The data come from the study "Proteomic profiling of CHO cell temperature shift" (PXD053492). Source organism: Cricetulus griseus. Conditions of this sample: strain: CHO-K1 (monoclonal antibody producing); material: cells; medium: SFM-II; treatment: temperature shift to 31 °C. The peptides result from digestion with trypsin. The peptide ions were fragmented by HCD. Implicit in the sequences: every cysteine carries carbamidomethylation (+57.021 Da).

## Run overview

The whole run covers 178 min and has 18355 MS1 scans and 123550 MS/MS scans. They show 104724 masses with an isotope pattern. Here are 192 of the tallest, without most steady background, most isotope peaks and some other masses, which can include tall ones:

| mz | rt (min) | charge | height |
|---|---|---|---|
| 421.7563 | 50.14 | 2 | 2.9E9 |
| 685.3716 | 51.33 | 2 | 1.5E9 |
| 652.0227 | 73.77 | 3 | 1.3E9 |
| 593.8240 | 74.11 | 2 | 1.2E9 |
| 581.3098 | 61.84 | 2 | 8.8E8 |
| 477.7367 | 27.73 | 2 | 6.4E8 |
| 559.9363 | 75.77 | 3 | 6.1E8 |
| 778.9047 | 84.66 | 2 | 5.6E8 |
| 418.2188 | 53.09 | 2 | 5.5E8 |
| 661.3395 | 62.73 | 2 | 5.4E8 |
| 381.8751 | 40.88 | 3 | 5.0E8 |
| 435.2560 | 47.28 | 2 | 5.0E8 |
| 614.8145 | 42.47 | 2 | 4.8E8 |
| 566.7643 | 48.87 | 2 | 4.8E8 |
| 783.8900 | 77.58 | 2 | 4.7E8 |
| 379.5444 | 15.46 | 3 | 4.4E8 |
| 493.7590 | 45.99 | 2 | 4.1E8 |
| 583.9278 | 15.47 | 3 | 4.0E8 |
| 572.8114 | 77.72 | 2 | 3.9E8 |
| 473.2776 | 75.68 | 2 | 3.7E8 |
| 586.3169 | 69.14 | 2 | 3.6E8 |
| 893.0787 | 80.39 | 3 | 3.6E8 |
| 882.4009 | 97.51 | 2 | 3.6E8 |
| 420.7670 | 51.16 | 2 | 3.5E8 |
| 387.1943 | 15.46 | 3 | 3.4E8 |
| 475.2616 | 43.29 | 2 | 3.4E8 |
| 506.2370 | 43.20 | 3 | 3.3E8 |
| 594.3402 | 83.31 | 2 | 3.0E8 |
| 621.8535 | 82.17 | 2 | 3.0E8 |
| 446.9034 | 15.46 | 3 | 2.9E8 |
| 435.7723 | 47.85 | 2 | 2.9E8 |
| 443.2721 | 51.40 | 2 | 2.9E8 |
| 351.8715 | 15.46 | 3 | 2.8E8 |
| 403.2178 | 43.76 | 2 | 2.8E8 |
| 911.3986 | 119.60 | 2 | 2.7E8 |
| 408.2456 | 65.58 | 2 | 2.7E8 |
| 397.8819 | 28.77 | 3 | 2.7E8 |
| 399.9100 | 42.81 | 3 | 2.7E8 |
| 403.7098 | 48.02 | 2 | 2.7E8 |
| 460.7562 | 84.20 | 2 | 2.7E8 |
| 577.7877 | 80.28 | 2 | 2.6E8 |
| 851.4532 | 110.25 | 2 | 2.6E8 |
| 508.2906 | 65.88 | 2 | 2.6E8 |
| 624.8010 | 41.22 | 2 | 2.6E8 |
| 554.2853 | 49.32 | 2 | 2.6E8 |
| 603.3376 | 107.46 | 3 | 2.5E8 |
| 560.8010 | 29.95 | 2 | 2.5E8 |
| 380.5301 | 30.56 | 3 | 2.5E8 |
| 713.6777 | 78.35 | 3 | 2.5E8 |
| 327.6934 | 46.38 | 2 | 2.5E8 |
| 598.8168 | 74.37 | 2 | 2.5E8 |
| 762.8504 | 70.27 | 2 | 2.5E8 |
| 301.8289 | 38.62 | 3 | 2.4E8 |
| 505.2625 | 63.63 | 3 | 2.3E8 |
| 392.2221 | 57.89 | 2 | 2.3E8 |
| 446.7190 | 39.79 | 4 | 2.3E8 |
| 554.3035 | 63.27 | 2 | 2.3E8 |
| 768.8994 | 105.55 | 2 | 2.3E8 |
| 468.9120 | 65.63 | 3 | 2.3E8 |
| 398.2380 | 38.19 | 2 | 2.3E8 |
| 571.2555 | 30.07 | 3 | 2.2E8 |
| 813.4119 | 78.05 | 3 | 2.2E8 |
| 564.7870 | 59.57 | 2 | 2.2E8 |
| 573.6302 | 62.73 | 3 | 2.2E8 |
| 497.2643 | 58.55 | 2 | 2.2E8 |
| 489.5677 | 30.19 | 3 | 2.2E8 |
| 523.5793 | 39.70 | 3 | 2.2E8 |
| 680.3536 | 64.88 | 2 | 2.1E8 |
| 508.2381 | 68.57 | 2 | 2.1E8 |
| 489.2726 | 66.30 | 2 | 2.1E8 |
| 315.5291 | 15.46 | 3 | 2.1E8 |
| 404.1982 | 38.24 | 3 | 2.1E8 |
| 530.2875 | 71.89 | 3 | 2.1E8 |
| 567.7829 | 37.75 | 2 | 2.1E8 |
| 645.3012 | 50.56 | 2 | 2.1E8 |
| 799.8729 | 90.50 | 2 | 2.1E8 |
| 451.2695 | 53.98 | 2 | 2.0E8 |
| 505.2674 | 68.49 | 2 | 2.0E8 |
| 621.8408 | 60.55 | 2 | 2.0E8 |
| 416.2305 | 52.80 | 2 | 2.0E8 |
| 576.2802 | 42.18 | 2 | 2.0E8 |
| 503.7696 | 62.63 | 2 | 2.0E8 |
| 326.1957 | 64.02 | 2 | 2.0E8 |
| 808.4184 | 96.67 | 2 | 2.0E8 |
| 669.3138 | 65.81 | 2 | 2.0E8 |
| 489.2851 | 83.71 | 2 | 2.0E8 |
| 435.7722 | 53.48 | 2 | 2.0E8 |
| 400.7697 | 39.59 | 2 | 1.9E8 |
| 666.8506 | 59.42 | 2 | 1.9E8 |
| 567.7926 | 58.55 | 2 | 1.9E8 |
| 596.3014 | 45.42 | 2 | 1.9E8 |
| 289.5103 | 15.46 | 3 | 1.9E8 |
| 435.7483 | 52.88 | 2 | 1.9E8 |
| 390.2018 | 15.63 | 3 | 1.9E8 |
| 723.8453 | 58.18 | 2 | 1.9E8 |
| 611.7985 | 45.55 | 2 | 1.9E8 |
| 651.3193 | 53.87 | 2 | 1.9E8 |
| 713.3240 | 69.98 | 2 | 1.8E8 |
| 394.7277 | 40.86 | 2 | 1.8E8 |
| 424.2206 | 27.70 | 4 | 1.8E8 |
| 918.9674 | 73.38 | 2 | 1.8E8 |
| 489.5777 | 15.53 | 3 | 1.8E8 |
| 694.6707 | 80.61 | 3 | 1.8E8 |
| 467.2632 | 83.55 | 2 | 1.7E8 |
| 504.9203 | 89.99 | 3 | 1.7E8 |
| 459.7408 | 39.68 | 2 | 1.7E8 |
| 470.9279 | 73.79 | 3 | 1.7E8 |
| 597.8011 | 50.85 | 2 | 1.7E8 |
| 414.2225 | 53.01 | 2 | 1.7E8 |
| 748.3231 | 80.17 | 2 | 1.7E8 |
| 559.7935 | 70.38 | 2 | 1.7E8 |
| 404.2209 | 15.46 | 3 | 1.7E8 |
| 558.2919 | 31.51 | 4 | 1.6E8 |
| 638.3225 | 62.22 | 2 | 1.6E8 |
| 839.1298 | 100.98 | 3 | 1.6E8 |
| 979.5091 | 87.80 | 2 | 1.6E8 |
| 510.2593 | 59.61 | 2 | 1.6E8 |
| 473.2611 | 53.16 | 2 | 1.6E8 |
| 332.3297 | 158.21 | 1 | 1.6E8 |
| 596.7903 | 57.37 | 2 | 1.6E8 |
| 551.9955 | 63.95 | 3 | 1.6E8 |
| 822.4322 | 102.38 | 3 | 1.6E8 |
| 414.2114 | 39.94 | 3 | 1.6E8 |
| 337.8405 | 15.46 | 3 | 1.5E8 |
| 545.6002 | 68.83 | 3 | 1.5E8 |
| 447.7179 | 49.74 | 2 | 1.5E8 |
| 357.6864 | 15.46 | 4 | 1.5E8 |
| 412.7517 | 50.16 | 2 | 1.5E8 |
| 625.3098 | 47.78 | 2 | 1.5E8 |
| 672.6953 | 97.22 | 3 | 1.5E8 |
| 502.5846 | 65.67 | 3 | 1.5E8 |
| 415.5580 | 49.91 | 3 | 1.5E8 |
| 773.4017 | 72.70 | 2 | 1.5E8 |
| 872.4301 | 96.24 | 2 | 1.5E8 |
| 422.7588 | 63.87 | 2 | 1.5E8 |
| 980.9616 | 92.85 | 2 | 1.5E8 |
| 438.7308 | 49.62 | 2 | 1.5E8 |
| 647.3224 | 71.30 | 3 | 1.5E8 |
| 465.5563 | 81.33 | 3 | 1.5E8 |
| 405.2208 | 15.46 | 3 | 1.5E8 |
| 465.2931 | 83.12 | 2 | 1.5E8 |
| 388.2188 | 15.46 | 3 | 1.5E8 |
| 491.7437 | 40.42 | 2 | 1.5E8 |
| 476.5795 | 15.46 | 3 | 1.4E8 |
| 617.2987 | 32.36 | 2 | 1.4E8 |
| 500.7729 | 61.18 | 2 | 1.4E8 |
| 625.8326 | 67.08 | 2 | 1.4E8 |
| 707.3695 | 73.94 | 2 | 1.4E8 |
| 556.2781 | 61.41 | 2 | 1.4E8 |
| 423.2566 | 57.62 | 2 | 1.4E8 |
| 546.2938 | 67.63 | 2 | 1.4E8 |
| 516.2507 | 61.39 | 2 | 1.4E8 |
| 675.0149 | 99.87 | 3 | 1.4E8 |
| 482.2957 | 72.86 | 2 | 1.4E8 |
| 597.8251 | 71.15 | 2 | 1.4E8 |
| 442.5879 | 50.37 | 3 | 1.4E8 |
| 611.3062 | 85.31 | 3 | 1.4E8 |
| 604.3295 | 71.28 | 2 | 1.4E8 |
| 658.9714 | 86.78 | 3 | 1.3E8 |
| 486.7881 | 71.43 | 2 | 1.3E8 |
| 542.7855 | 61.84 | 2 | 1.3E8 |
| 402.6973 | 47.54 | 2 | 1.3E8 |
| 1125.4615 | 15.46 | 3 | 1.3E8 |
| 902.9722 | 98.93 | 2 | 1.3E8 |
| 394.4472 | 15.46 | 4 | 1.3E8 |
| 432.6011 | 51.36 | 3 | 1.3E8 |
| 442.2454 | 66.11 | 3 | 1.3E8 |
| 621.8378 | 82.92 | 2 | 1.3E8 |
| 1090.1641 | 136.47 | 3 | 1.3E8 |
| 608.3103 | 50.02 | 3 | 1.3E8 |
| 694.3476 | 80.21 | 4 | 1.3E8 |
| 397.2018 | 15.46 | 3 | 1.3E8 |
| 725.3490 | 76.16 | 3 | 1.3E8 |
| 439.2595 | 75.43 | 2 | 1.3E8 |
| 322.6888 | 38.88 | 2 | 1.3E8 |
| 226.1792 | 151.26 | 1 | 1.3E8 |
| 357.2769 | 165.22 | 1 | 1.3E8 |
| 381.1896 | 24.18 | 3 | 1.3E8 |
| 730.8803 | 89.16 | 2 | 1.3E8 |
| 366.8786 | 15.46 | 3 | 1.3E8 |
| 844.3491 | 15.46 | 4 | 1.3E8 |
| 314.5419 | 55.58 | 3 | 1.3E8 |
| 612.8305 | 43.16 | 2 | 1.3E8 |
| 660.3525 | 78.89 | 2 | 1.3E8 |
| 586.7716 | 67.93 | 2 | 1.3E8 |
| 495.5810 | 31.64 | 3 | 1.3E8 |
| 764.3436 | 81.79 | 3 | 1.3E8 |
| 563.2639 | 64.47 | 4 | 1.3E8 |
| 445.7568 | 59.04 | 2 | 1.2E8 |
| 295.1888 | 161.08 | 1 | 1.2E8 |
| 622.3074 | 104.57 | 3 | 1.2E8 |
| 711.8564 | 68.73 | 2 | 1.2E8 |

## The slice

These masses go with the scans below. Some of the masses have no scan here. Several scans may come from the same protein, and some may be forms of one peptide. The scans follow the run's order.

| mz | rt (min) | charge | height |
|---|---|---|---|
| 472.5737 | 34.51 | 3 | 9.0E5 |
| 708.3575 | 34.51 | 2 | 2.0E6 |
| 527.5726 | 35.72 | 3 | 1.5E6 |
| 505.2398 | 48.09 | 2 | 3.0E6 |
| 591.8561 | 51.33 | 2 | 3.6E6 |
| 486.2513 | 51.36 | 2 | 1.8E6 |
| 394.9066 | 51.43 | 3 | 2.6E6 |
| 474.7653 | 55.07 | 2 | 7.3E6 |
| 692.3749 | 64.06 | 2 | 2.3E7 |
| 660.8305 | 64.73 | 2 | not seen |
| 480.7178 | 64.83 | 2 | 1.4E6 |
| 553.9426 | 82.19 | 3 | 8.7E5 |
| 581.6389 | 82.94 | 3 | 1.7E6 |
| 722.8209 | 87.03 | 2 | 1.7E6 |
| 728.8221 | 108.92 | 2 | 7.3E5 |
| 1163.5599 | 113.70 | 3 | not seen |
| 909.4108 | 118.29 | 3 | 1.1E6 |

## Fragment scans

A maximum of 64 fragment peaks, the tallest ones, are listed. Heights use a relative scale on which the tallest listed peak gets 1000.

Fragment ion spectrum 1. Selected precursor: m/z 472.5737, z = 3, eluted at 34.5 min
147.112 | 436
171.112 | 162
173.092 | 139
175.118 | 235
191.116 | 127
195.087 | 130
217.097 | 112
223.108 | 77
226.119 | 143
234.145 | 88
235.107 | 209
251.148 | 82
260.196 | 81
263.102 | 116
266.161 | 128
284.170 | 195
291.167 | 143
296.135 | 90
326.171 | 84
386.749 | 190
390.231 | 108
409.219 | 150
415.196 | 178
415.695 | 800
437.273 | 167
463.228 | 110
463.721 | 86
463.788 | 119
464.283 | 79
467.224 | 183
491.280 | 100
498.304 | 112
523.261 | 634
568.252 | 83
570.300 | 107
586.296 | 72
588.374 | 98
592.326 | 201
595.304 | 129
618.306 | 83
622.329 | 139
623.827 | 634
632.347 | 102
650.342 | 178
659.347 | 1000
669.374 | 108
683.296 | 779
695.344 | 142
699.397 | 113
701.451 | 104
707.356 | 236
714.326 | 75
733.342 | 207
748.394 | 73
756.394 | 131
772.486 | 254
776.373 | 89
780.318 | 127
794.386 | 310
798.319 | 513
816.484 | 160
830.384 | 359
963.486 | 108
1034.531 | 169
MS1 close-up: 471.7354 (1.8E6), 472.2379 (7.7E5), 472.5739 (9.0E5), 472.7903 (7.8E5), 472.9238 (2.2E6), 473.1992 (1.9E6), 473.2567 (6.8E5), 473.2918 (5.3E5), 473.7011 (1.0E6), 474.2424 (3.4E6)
Suggested sequence: HGTLNVSDTTVGSK
Confidence in the match: 99%
Runners-up: none found
Source protein: Nucleolar protein 10 (Nol10, G3HB02)
Ions assigned: 523.261 -> b5, 147.112 -> y1, 794.386 -> y8, 707.356 -> y7, 592.326 -> y6, 409.219 -> b4, 291.167 -> y3, 622.329 -> b6, 195.087 -> b2, 390.231 -> y4, 491.280 -> y5, 296.135 -> b3, 776.373 -> y8-H2O, 234.145 -> y2

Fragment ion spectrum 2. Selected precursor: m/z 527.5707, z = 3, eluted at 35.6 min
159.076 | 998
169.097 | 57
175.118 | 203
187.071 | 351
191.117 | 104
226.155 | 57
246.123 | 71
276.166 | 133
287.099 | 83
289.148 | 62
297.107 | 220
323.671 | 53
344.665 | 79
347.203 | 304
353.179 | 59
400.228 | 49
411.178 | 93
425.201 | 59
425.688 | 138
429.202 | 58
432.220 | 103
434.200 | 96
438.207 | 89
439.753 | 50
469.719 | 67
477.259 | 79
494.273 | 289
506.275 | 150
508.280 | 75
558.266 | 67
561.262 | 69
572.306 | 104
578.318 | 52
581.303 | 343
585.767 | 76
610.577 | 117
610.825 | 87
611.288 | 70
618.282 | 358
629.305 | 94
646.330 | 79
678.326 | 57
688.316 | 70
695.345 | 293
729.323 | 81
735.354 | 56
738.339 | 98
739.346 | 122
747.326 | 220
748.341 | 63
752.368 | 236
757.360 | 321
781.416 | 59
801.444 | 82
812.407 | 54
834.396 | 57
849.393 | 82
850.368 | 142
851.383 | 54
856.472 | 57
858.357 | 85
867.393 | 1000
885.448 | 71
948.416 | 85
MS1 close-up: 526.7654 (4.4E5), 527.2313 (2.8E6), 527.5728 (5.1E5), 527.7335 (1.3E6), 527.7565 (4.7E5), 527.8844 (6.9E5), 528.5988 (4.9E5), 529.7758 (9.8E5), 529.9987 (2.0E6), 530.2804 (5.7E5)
Suggested sequence: SWHPPTQEGEQER
Confidence in the match: 99%
Runners-up: none found
Source protein: Solute carrier family 35 member F6 (Slc35f6, G3GXR3)
Ions assigned: 618.282 -> y5, 747.326 -> y6, 175.118 -> y1, 432.220 -> y3, 738.339 -> y12-H2O²⁺, 411.178 -> b3, 858.357 -> y7-NH3, 729.323 -> y6-H2O, 344.665 -> b6-H2O²⁺, 585.767 -> y10²⁺, 246.123 -> a2, 688.316 -> b6-H2O, 561.262 -> y4, 834.396 -> b7

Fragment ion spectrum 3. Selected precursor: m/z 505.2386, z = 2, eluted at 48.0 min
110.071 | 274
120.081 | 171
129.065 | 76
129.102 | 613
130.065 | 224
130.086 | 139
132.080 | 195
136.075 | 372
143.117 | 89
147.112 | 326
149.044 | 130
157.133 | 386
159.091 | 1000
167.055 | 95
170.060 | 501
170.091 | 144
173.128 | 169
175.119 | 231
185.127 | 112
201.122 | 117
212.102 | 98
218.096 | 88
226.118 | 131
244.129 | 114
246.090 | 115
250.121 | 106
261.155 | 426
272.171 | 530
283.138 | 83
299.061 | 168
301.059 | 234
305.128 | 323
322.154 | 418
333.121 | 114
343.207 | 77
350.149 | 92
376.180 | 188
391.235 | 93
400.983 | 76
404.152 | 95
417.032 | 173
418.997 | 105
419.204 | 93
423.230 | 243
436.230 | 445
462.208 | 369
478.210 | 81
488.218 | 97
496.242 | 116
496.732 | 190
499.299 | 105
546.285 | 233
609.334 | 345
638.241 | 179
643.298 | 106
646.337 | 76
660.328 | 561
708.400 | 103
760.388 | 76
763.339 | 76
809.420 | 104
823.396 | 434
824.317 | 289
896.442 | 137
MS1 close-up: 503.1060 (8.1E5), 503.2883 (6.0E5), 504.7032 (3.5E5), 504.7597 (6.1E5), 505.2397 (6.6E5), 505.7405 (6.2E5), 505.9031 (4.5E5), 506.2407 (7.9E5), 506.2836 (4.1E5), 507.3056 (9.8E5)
Suggested sequence: WYNGIDNK
Confidence in the match: 99%
Runners-up: none found
Source protein: Aspartate aminotransferase (Got1, G3GZZ0)
Ions assigned: 159.091 -> imm(W), 129.102 -> y1-H2O, 660.328 -> y6, 823.396 -> y7, 261.155 -> y2, 322.154 -> a2, 136.075 -> imm(Y), 147.112 -> y1, 546.285 -> y5, 376.180 -> y3, 130.086 -> y1-NH3, 244.129 -> y2-NH3, 643.298 -> y6-NH3, 350.149 -> b2

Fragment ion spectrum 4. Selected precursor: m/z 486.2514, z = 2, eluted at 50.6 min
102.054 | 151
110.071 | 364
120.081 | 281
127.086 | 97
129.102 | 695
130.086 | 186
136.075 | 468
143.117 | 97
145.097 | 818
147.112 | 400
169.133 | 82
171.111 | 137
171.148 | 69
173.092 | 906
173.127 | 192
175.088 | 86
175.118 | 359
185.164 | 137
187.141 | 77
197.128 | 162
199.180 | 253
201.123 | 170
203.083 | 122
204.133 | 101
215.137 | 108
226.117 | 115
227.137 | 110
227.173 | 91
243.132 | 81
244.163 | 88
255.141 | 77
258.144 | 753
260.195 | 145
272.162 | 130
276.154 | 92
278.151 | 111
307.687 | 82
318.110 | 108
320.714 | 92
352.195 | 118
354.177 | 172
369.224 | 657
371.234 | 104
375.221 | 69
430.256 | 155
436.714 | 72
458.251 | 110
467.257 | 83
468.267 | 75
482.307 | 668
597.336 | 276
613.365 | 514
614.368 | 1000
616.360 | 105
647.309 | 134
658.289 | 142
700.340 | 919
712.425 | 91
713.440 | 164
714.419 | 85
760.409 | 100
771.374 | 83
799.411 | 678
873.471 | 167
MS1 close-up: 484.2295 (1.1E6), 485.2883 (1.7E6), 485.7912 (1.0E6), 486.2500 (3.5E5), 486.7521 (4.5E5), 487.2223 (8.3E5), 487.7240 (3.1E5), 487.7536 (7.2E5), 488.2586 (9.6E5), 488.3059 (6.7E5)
Suggested sequence: SLLCEPPR
Confidence in the match: 95%
Runners-up: none found
Source protein: Kelch-like protein 22 (Klhl22, A0A8C2M4F1)
Ions assigned: 700.340 -> b6, 369.224 -> y3, 175.118 -> y1, 173.127 -> a2, 201.123 -> b2, 102.054 -> imm(E), 658.289 -> y5, 352.195 -> y3-NH3, 771.374 -> y6, 255.141 -> y2-NH3

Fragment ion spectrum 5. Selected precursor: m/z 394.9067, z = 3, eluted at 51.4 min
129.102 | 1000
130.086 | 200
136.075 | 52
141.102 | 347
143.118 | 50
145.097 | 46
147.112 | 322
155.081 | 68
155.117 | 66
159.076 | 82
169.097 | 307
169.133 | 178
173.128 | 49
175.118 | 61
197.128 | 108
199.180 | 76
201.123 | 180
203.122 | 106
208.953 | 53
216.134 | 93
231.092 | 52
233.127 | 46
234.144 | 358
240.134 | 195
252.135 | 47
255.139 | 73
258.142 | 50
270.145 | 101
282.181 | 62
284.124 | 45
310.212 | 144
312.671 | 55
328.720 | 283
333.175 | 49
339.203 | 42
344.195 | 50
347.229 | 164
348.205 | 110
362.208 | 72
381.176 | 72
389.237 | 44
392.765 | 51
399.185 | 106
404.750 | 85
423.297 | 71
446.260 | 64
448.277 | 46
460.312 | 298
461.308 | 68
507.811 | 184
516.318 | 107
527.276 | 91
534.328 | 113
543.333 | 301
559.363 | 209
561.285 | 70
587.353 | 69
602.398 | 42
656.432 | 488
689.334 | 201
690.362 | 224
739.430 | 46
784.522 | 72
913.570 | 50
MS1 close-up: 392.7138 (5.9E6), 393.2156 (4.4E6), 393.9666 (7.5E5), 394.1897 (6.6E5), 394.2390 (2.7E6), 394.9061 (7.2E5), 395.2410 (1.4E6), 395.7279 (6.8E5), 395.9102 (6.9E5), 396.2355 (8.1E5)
Suggested sequence: KAHAALMLLSK
Confidence in the match: 90%
Runners-up: none found
Source protein: WD repeat-containing protein 60 (I79_019436, G3I7E8)
Ions assigned: 129.102 -> y1-H2O, 234.144 -> y2, 147.112 -> y1, 460.312 -> y4, 130.086 -> y1-NH3, 347.229 -> y3, 216.134 -> y2-H2O

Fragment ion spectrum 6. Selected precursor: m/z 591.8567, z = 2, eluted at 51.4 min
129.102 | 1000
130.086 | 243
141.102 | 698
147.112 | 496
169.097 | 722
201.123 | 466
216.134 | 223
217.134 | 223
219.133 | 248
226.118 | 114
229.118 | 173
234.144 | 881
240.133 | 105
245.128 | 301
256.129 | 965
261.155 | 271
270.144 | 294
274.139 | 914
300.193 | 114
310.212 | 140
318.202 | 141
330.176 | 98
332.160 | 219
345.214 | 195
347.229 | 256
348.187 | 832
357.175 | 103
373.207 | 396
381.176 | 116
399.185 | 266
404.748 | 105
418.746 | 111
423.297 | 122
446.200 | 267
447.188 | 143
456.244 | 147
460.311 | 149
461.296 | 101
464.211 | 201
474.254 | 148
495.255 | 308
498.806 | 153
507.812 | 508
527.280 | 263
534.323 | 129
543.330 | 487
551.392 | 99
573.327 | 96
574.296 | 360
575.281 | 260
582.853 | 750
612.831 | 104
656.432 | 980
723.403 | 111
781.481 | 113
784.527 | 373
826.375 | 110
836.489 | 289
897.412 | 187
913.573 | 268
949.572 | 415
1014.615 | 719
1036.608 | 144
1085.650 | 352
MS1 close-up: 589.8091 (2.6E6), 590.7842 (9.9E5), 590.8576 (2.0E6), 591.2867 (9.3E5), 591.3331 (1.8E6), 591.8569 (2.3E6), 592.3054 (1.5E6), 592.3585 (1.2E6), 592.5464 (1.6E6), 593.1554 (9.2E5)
Same neutral mass as scan 5, in a different charge state and at about the same time. Recurring here: that scan's y1, y2, y3 and y4.
Suggested sequence: KAHAALMLLSK
Confidence in the match: 90%
Runners-up: none found
Source protein: WD repeat-containing protein 60 (I79_019436, G3I7E8)
Ions assigned: 129.102 -> y1-H2O, 234.144 -> y2, 582.853 -> prec-H2O²⁺, 147.112 -> y1, 949.572 -> b9, 836.489 -> b8, 347.229 -> y3, 130.086 -> y1-NH3, 216.134 -> y2-H2O, 460.311 -> y4, 1036.608 -> b10, 418.746 -> b8²⁺, 723.403 -> b7

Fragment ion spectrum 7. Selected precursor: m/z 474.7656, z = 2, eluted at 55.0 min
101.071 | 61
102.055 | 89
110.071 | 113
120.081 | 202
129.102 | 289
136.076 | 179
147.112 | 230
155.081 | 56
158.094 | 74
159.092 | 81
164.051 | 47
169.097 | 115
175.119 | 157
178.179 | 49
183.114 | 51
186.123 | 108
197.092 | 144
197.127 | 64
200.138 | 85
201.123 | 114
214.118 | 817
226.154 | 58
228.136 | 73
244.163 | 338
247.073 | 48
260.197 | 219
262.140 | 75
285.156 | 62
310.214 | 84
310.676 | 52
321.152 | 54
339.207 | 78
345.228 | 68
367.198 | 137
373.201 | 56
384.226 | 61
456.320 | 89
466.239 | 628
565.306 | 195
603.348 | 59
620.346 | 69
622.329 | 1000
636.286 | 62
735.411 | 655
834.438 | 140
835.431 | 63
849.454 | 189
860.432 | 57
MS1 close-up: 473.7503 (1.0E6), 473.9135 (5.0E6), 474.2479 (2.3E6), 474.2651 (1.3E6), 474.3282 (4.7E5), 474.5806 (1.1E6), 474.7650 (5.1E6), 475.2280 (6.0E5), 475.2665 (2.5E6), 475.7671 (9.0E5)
Suggested sequence: VNLGVGAYR
Confidence in the match: 99%
Runners-up: none found
Source protein: Aspartate aminotransferase (Got1, G3GZZ0)
Ions assigned: 622.329 -> y6, 214.118 -> b2, 735.411 -> y7, 466.239 -> y4, 565.306 -> y5, 849.454 -> y8, 136.076 -> imm(Y), 175.119 -> y1, 197.092 -> b2-NH3, 367.198 -> b4-NH3, 186.123 -> a2, 200.138 -> internal-NL-CO, 158.094 -> y1-NH3, 228.136 -> internal-NL, 285.156 -> internal-NLG, 384.226 -> b4, 321.152 -> y2-NH3

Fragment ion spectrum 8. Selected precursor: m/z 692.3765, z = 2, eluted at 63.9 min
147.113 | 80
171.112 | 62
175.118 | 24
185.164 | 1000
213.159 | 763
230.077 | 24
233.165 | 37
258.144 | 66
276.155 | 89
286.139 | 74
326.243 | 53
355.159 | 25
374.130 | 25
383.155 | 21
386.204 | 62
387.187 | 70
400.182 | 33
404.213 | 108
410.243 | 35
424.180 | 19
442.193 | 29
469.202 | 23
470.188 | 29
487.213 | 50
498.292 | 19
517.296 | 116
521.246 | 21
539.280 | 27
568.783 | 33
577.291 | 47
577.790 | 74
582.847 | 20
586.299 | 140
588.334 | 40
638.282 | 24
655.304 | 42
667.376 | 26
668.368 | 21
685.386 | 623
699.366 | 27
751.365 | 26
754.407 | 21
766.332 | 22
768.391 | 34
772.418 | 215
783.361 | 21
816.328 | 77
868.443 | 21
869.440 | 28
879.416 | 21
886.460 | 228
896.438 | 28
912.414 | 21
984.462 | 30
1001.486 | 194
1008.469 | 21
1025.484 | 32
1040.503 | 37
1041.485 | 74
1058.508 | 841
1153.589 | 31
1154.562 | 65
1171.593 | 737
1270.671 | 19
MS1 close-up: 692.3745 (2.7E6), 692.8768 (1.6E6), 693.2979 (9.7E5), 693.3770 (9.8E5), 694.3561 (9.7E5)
Suggested sequence: LVLGDNSPALQEK
Confidence in the match: 99%
Runners-up: none found
Source protein: Aspartate aminotransferase (Got1, G3GZZ0)
Ions assigned: 185.164 -> a2, 1058.508 -> y10, 213.159 -> b2, 1171.593 -> y11, 685.386 -> y6, 886.460 -> y8, 772.418 -> y7, 1001.486 -> y9, 586.299 -> y11²⁺, 517.296 -> y4, 404.213 -> y3, 276.155 -> y2, 147.113 -> y1, 1041.485 -> y10-NH3, 286.139 -> internal-LGD, 577.790 -> y11-NH3²⁺, 387.187 -> y3-NH3, 258.144 -> y2-H2O, 1154.562 -> y11-NH3, 171.112 -> internal-LG, 386.204 -> y3-H2O, 326.243 -> b3, 577.291 -> y11-H2O²⁺, 588.334 -> y5, 1040.503 -> y10-H2O, 400.182 -> internal-LGDN, 1153.589 -> y11-H2O, 984.462 -> y9-NH3, 869.440 -> y8-NH3, 539.280 -> internal-PALQE, 699.366 -> b7, 667.376 -> y6-H2O, 374.130 -> internal-GDNS, 230.077 -> internal-DN, 868.443 -> y8-H2O, 754.407 -> y7-H2O, 521.246 -> y10-NH3²⁺, 1270.671 -> y12, 498.292 -> b5

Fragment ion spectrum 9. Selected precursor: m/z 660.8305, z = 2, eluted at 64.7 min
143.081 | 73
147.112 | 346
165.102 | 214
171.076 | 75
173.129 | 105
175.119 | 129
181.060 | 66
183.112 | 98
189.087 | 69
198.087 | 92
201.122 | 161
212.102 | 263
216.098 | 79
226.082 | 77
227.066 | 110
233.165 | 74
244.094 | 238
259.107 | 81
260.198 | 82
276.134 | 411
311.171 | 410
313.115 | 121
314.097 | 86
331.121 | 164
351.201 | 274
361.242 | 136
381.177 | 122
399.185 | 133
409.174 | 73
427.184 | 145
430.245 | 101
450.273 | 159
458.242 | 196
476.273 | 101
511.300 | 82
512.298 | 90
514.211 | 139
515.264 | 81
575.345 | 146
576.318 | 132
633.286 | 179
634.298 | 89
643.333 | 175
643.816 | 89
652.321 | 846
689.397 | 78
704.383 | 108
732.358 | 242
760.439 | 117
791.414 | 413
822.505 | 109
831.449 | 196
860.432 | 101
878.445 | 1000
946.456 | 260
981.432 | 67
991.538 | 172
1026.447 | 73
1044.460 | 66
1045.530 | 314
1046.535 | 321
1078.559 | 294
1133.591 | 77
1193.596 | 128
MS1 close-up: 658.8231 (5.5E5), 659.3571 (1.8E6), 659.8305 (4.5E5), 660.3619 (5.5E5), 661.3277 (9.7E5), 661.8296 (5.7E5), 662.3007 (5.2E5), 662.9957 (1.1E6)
Suggested sequence: FQVDVVSENAGR
Confidence in the match: 90%
Runners-up: none found
Source protein: Solute carrier family 12 member 2 isoform X2 (Slc12a2, A0A8C2MVG7)
Ions assigned: 652.321 -> prec-NH3²⁺, 276.134 -> b2, 1046.535 -> y10 13C, 1045.530 -> y10, 946.456 -> y9, 732.358 -> y7, 633.286 -> y6, 331.121 -> internal-SEN, 175.119 -> y1, 313.115 -> internal-SEN-H2O, 259.107 -> b2-NH3

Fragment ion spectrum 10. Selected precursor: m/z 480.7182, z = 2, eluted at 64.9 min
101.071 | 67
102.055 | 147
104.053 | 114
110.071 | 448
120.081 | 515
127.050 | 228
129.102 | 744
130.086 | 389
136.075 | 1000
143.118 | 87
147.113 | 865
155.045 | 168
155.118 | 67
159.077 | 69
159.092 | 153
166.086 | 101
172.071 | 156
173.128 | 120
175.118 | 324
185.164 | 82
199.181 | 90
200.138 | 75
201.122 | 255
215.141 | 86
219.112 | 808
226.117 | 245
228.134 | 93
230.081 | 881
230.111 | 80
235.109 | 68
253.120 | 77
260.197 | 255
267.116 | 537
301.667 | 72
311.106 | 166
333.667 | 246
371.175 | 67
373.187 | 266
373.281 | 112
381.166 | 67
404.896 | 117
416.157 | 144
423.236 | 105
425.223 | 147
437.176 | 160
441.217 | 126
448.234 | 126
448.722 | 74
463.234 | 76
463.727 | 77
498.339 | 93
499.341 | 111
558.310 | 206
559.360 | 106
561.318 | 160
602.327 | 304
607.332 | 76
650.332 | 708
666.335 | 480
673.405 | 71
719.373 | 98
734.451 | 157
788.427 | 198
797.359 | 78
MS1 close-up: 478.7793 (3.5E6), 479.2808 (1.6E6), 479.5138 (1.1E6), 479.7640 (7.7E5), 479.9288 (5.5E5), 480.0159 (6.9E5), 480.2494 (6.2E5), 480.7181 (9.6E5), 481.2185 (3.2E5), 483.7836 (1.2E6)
Suggested sequence: YM[Oxidation]PQFMK
Confidence in the match: 65%
Runners-up: YMPQFM[Oxidation]K, 30%
Source protein: Oligoribonuclease, mitochondrial (Rexo2, G3I230)
Ions assigned under the best match: 136.075 -> imm(Y), 147.113 -> y1, 129.102 -> y1-H2O, 650.332 -> y5, 120.081 -> imm(F), 130.086 -> y1-NH3, 373.187 -> internal-PQF, 311.106 -> b2, 425.223 -> y3, 104.053 -> imm(M), 448.722 -> prec-CH4SO²⁺, 101.071 -> imm(Q)

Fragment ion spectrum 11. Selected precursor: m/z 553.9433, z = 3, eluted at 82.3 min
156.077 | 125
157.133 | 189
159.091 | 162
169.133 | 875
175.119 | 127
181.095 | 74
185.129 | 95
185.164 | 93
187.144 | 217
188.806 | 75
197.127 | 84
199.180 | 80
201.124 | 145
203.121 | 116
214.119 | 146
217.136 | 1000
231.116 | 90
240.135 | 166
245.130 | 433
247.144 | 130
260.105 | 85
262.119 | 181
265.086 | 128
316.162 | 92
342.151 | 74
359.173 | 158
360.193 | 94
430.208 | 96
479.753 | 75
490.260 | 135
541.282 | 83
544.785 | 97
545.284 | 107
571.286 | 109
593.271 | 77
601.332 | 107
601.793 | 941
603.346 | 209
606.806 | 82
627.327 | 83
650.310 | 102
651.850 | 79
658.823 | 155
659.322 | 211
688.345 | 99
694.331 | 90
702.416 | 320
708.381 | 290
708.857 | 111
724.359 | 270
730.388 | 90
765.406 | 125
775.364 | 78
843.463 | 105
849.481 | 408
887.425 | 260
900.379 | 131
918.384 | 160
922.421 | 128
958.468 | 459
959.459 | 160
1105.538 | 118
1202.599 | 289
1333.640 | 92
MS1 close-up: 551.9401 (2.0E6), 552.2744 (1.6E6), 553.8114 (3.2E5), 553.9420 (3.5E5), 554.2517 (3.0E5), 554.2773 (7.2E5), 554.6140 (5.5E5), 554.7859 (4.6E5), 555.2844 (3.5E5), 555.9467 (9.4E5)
Suggested sequence: LMVNPFAYEEYRK
Confidence in the match: 99%
Runners-up: none found
Source protein: Nucleolar protein 10 (Nol10, G3HB02)
Ions assigned: 217.136 -> a2, 601.793 -> y9²⁺, 958.468 -> y7, 245.130 -> b2, 1202.599 -> y9, 724.359 -> y5, 887.425 -> y6, 659.322 -> y10²⁺ 13C, 359.173 -> internal-NPF, 658.823 -> y10²⁺, 1105.538 -> y8, 650.310 -> y10-NH3²⁺, 430.208 -> internal-NPFA, 593.271 -> y9-NH3²⁺

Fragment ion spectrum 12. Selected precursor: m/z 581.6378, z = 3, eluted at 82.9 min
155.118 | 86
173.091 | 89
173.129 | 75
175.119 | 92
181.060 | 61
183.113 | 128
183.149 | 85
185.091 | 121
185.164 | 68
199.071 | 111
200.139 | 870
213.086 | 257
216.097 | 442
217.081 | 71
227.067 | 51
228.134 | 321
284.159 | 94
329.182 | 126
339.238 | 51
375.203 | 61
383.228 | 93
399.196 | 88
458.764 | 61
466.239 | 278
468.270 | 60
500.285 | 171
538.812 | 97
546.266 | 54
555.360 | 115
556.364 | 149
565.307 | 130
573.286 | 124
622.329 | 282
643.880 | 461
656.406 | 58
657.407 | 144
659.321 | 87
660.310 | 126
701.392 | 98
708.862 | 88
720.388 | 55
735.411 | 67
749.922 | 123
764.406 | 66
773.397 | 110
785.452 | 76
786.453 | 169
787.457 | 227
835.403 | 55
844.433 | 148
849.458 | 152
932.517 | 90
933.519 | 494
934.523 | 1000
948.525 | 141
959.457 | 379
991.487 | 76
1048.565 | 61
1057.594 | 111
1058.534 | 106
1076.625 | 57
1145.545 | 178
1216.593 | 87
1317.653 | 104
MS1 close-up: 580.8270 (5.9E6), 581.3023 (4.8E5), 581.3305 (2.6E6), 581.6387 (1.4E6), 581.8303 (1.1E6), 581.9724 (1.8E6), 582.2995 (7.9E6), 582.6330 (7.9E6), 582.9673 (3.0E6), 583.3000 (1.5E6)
Compared with scan 7, this peptide measures about 794.37 Da heavier. The peaks in common include scan 7's y1, y4, y5, y6, y7 and y8.
Suggested sequence: EDPDPLKVNLGVGAYR
Confidence in the match: 99%
Runners-up: none found
Source protein: Aspartate aminotransferase (Got1, G3GZZ0)
Ions assigned: 643.880 -> y12²⁺, 622.329 -> y6, 466.239 -> y4, 500.285 -> y14³⁺, 849.458 -> y8, 948.525 -> y9, 565.307 -> y5, 749.922 -> y14²⁺, 1317.653 -> b13-NH3, 701.392 -> y13²⁺, 538.812 -> y10²⁺, 175.119 -> y1, 217.081 -> a2, 735.411 -> y7, 1076.625 -> y10, 227.067 -> b2-H2O, 339.238 -> internal-PLK
Probable co-eluting peptide: NIFETPIVAR/2 at m/z 580.33, with 228.134 -> b2, 375.203 -> b3, 555.360 -> y5, 656.406 -> y6, 785.452 -> y7, 932.517 -> y8

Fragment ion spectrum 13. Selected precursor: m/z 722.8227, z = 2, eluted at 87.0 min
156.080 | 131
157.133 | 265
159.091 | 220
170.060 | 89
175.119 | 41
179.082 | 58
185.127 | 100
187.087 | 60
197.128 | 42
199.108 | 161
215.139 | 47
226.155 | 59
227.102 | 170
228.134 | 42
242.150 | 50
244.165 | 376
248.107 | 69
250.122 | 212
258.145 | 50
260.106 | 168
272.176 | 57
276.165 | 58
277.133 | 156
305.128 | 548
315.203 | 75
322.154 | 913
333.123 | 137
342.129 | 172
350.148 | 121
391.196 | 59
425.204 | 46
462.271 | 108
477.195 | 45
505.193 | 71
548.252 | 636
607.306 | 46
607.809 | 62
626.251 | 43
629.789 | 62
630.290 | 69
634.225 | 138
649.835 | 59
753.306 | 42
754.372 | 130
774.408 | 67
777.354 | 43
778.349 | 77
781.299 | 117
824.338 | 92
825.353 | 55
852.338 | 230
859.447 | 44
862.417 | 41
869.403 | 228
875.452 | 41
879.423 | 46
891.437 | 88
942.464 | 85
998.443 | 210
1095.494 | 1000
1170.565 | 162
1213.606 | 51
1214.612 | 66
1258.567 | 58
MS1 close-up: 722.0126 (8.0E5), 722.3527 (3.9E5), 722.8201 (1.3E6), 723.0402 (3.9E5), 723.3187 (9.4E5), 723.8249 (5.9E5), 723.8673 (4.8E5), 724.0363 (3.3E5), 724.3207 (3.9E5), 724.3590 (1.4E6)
Suggested sequence: WYPEDYEFAPK
Confidence in the match: 99%
Runners-up: none found
Source protein: Oligoribonuclease, mitochondrial (Rexo2, G3I230)
Ions assigned: 1095.494 -> y9, 322.154 -> a2, 548.252 -> y9²⁺, 244.165 -> y2, 869.403 -> y7, 159.091 -> imm(W), 998.443 -> y8, 342.129 -> internal-PED, 227.102 -> internal-PE, 199.108 -> internal-PE-CO, 754.372 -> y6, 350.148 -> b2, 781.299 -> internal-PEDYEF, 462.271 -> y4, 315.203 -> y3, 505.193 -> internal-YPED, 630.290 -> y10²⁺ 13C, 629.789 -> y10²⁺, 226.155 -> y2-H2O, 1258.567 -> y10

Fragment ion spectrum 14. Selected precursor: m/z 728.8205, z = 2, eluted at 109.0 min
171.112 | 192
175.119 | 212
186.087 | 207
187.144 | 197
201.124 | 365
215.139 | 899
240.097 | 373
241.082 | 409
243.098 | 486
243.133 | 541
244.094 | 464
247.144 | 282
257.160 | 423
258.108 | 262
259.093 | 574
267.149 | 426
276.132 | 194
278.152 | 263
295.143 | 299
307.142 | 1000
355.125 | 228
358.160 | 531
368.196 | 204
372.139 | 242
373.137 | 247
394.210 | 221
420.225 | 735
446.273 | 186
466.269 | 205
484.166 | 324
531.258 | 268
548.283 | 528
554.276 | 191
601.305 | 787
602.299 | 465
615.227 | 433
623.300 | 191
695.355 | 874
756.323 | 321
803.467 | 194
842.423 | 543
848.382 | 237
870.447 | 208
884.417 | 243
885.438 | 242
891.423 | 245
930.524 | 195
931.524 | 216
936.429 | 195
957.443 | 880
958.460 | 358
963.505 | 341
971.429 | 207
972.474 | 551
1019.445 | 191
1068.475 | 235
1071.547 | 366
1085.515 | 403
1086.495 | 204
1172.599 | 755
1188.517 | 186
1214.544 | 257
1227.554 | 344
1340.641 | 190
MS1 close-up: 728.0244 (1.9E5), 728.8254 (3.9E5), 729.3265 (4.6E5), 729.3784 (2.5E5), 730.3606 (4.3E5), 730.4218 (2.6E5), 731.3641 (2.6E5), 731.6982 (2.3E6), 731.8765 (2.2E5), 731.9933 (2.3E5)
Suggested sequence: [Acetyl]-AEEQDFFQLCK
Confidence in the match: 99%
Runners-up: none found
Source protein: Kelch-like protein 22 (Klhl22, A0A8C2M4F1)
Ions assigned: 307.142 -> y2, 957.443 -> y7, 695.355 -> y5, 420.225 -> y3, 842.423 -> y6, 548.283 -> y4, 243.098 -> b2, 615.227 -> b5, 1085.515 -> y8, 531.258 -> y4-NH3, 1214.544 -> y9, 373.137 -> internal-EQD, 372.139 -> b3, 1068.475 -> y8-NH3, 355.125 -> internal-EQD-H2O

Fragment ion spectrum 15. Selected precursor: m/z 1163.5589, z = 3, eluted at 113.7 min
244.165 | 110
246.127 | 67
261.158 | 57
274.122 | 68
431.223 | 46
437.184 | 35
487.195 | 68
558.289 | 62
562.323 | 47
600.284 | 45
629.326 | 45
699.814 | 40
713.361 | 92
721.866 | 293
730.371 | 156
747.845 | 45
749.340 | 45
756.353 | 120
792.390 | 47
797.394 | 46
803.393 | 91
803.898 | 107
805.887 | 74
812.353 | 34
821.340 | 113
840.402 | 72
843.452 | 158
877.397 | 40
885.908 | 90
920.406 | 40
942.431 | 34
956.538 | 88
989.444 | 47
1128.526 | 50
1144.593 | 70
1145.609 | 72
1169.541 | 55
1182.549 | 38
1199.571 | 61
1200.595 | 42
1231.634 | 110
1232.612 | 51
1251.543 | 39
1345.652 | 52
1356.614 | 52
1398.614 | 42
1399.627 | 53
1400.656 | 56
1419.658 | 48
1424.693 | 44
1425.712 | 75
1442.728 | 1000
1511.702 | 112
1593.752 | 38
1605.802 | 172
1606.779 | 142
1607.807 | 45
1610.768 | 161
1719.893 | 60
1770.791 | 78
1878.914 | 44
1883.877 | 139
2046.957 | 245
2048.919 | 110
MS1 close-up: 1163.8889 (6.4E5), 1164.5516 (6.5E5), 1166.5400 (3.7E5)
Suggested sequence: IFTSLEPEHDLNDVCLYPNSGMLLTANEAPK
Confidence in the match: 99%
Runners-up: none found
Source protein: Nucleolar protein 10 (Nol10, G3HB02)
Ions assigned: 1442.728 -> y14, 721.866 -> y14²⁺, 2046.957 -> b17, 1605.802 -> y15, 1610.768 -> b14, 843.452 -> y8, 730.371 -> y7, 1883.877 -> b16, 756.353 -> b13²⁺, 1511.702 -> b13, 244.165 -> y2, 1231.634 -> y12, 803.898 -> y15²⁺ 13C, 713.361 -> y14-NH3²⁺, 803.393 -> y15²⁺, 885.908 -> b15²⁺, 956.538 -> y9, 1770.791 -> b15, 1425.712 -> y14-NH3, 805.887 -> b14²⁺, 1144.593 -> y11, 487.195 -> internal-PNSGM, 274.122 -> internal-CL, 246.127 -> internal-CL-CO, 558.289 -> y5, 261.158 -> b2, 1169.541 -> b10, 1345.652 -> y13, 562.323 -> b5, 431.223 -> b4-H2O, 747.845 -> b13-NH3²⁺, 600.284 -> internal-PNSGML, 629.326 -> y6, 1424.693 -> y14-H2O, 1878.914 -> y17, 877.397 -> b15-NH3²⁺, 1593.752 -> b14-NH3, 437.184 -> internal-CLY, 942.431 -> b16²⁺

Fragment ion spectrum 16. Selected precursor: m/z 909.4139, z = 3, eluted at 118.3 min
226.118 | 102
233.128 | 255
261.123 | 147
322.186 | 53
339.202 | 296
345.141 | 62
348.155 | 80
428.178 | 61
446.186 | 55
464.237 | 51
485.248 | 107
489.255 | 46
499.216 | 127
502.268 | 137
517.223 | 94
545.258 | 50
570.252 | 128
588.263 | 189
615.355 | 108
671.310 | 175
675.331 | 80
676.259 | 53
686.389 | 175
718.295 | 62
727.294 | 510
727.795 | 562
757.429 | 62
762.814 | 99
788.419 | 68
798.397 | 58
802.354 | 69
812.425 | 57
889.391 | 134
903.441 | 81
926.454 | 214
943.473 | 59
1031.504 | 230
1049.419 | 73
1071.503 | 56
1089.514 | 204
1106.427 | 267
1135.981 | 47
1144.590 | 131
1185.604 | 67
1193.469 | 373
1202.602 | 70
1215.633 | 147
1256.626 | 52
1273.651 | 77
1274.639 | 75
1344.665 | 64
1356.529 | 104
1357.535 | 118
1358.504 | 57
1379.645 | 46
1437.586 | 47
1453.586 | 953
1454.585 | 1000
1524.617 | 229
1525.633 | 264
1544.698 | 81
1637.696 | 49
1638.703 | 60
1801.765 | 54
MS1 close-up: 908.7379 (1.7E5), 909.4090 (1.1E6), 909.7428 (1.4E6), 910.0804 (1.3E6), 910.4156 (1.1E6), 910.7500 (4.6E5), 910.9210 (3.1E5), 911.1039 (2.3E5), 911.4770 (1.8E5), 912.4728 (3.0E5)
Suggested sequence: ATASDAAPLQYLAPYSGCSMGEYFR
Confidence in the match: 99%
Runners-up: none found
Source protein: ATP synthase subunit alpha (Atp5f1a, A0A061ICE4)
Ions assigned: 1454.585 -> y12 13C, 1453.586 -> y12, 727.795 -> y12²⁺ 13C, 727.294 -> y12²⁺, 1193.469 -> y10, 339.202 -> internal-PLQ, 1106.427 -> y9, 1525.633 -> y13 13C, 233.128 -> internal-PY-CO, 1524.617 -> y13, 926.454 -> b10, 1089.514 -> b11, 588.263 -> b7, 671.310 -> y5, 686.389 -> internal-PLQYLA, 261.123 -> internal-PY, 502.268 -> internal-PLQY, 889.391 -> y7, 570.252 -> b7-H2O, 499.216 -> b6-H2O, 1357.535 -> y11 13C, 485.248 -> y3, 1356.529 -> y11, 226.118 -> b3-H2O, 762.814 -> y13²⁺, 517.223 -> b6, 348.155 -> internal-PYS, 1273.651 -> b13, 1049.419 -> y8, 1202.602 -> b12, 802.354 -> y6, 718.295 -> y12-H2O²⁺, 345.141 -> internal-ASDA, 428.178 -> b5-H2O, 1638.703 -> y14 13C, 798.397 -> b9, 1071.503 -> b11-H2O, 446.186 -> b5, 322.186 -> y2, 1256.626 -> b13-NH3, 1637.696 -> y14

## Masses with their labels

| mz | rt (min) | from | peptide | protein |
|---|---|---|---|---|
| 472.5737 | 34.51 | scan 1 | HGTLNVSDTTVGSK | Nol10 |
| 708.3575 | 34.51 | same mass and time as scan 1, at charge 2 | HGTLNVSDTTVGSK | Nol10 |
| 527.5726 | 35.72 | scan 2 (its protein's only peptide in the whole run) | SWHPPTQEGEQER | Slc35f6 (rests on one peptide) |
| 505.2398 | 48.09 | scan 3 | WYNGIDNK | Got1 |
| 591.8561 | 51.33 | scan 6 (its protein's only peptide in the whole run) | KAHAALMLLSK | WD repeat-containing protein 60 (G3I7E8) (rests on one peptide) |
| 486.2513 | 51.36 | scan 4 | SLLCEPPR | Klhl22 |
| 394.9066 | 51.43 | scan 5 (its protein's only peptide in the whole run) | KAHAALMLLSK | WD repeat-containing protein 60 (G3I7E8) (rests on one peptide) |
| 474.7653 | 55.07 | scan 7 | VNLGVGAYR | Got1 |
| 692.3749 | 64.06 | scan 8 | LVLGDNSPALQEK | Got1 |
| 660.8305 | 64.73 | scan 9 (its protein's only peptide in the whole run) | FQVDVVSENAGR | Slc12a2 (rests on one peptide) |
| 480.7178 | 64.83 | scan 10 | YM[Oxidation]PQFMK (site uncertain) | Rexo2 |
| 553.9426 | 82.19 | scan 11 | LMVNPFAYEEYRK | Nol10 |
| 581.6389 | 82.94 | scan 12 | EDPDPLKVNLGVGAYR | Got1 |
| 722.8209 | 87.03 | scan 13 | WYPEDYEFAPK | Rexo2 |
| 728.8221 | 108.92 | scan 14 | [Acetyl]-AEEQDFFQLCK | Klhl22 |
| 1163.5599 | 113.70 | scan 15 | IFTSLEPEHDLNDVCLYPNSGMLLTANEAPK | Nol10 |
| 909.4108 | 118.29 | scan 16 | ATASDAAPLQYLAPYSGCSMGEYFR | Atp5f1a |

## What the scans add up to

- Scans 1, 11 and 15: 3 peptides of Nucleolar protein 10 (Nol10, G3HB02). These scans cover residues 305-335, 414-426 and 630-643 of its 690 residues.
- Scans 3, 7, 8 and 12: 4 peptides of Aspartate aminotransferase (Got1, G3GZZ0). These scans cover residues 27-42, 87-99 and 123-130 of its 413 residues.
- Scans 4 and 14: 2 peptides of Kelch-like protein 22 (Klhl22, A0A8C2M4F1). These scans cover residues 2-12 and 596-603 of its 635 residues.
- Scans 10 and 13: 2 peptides of Oligoribonuclease, mitochondrial (Rexo2, G3I230). These scans cover residues 154-160 and 179-189 of its 237 residues.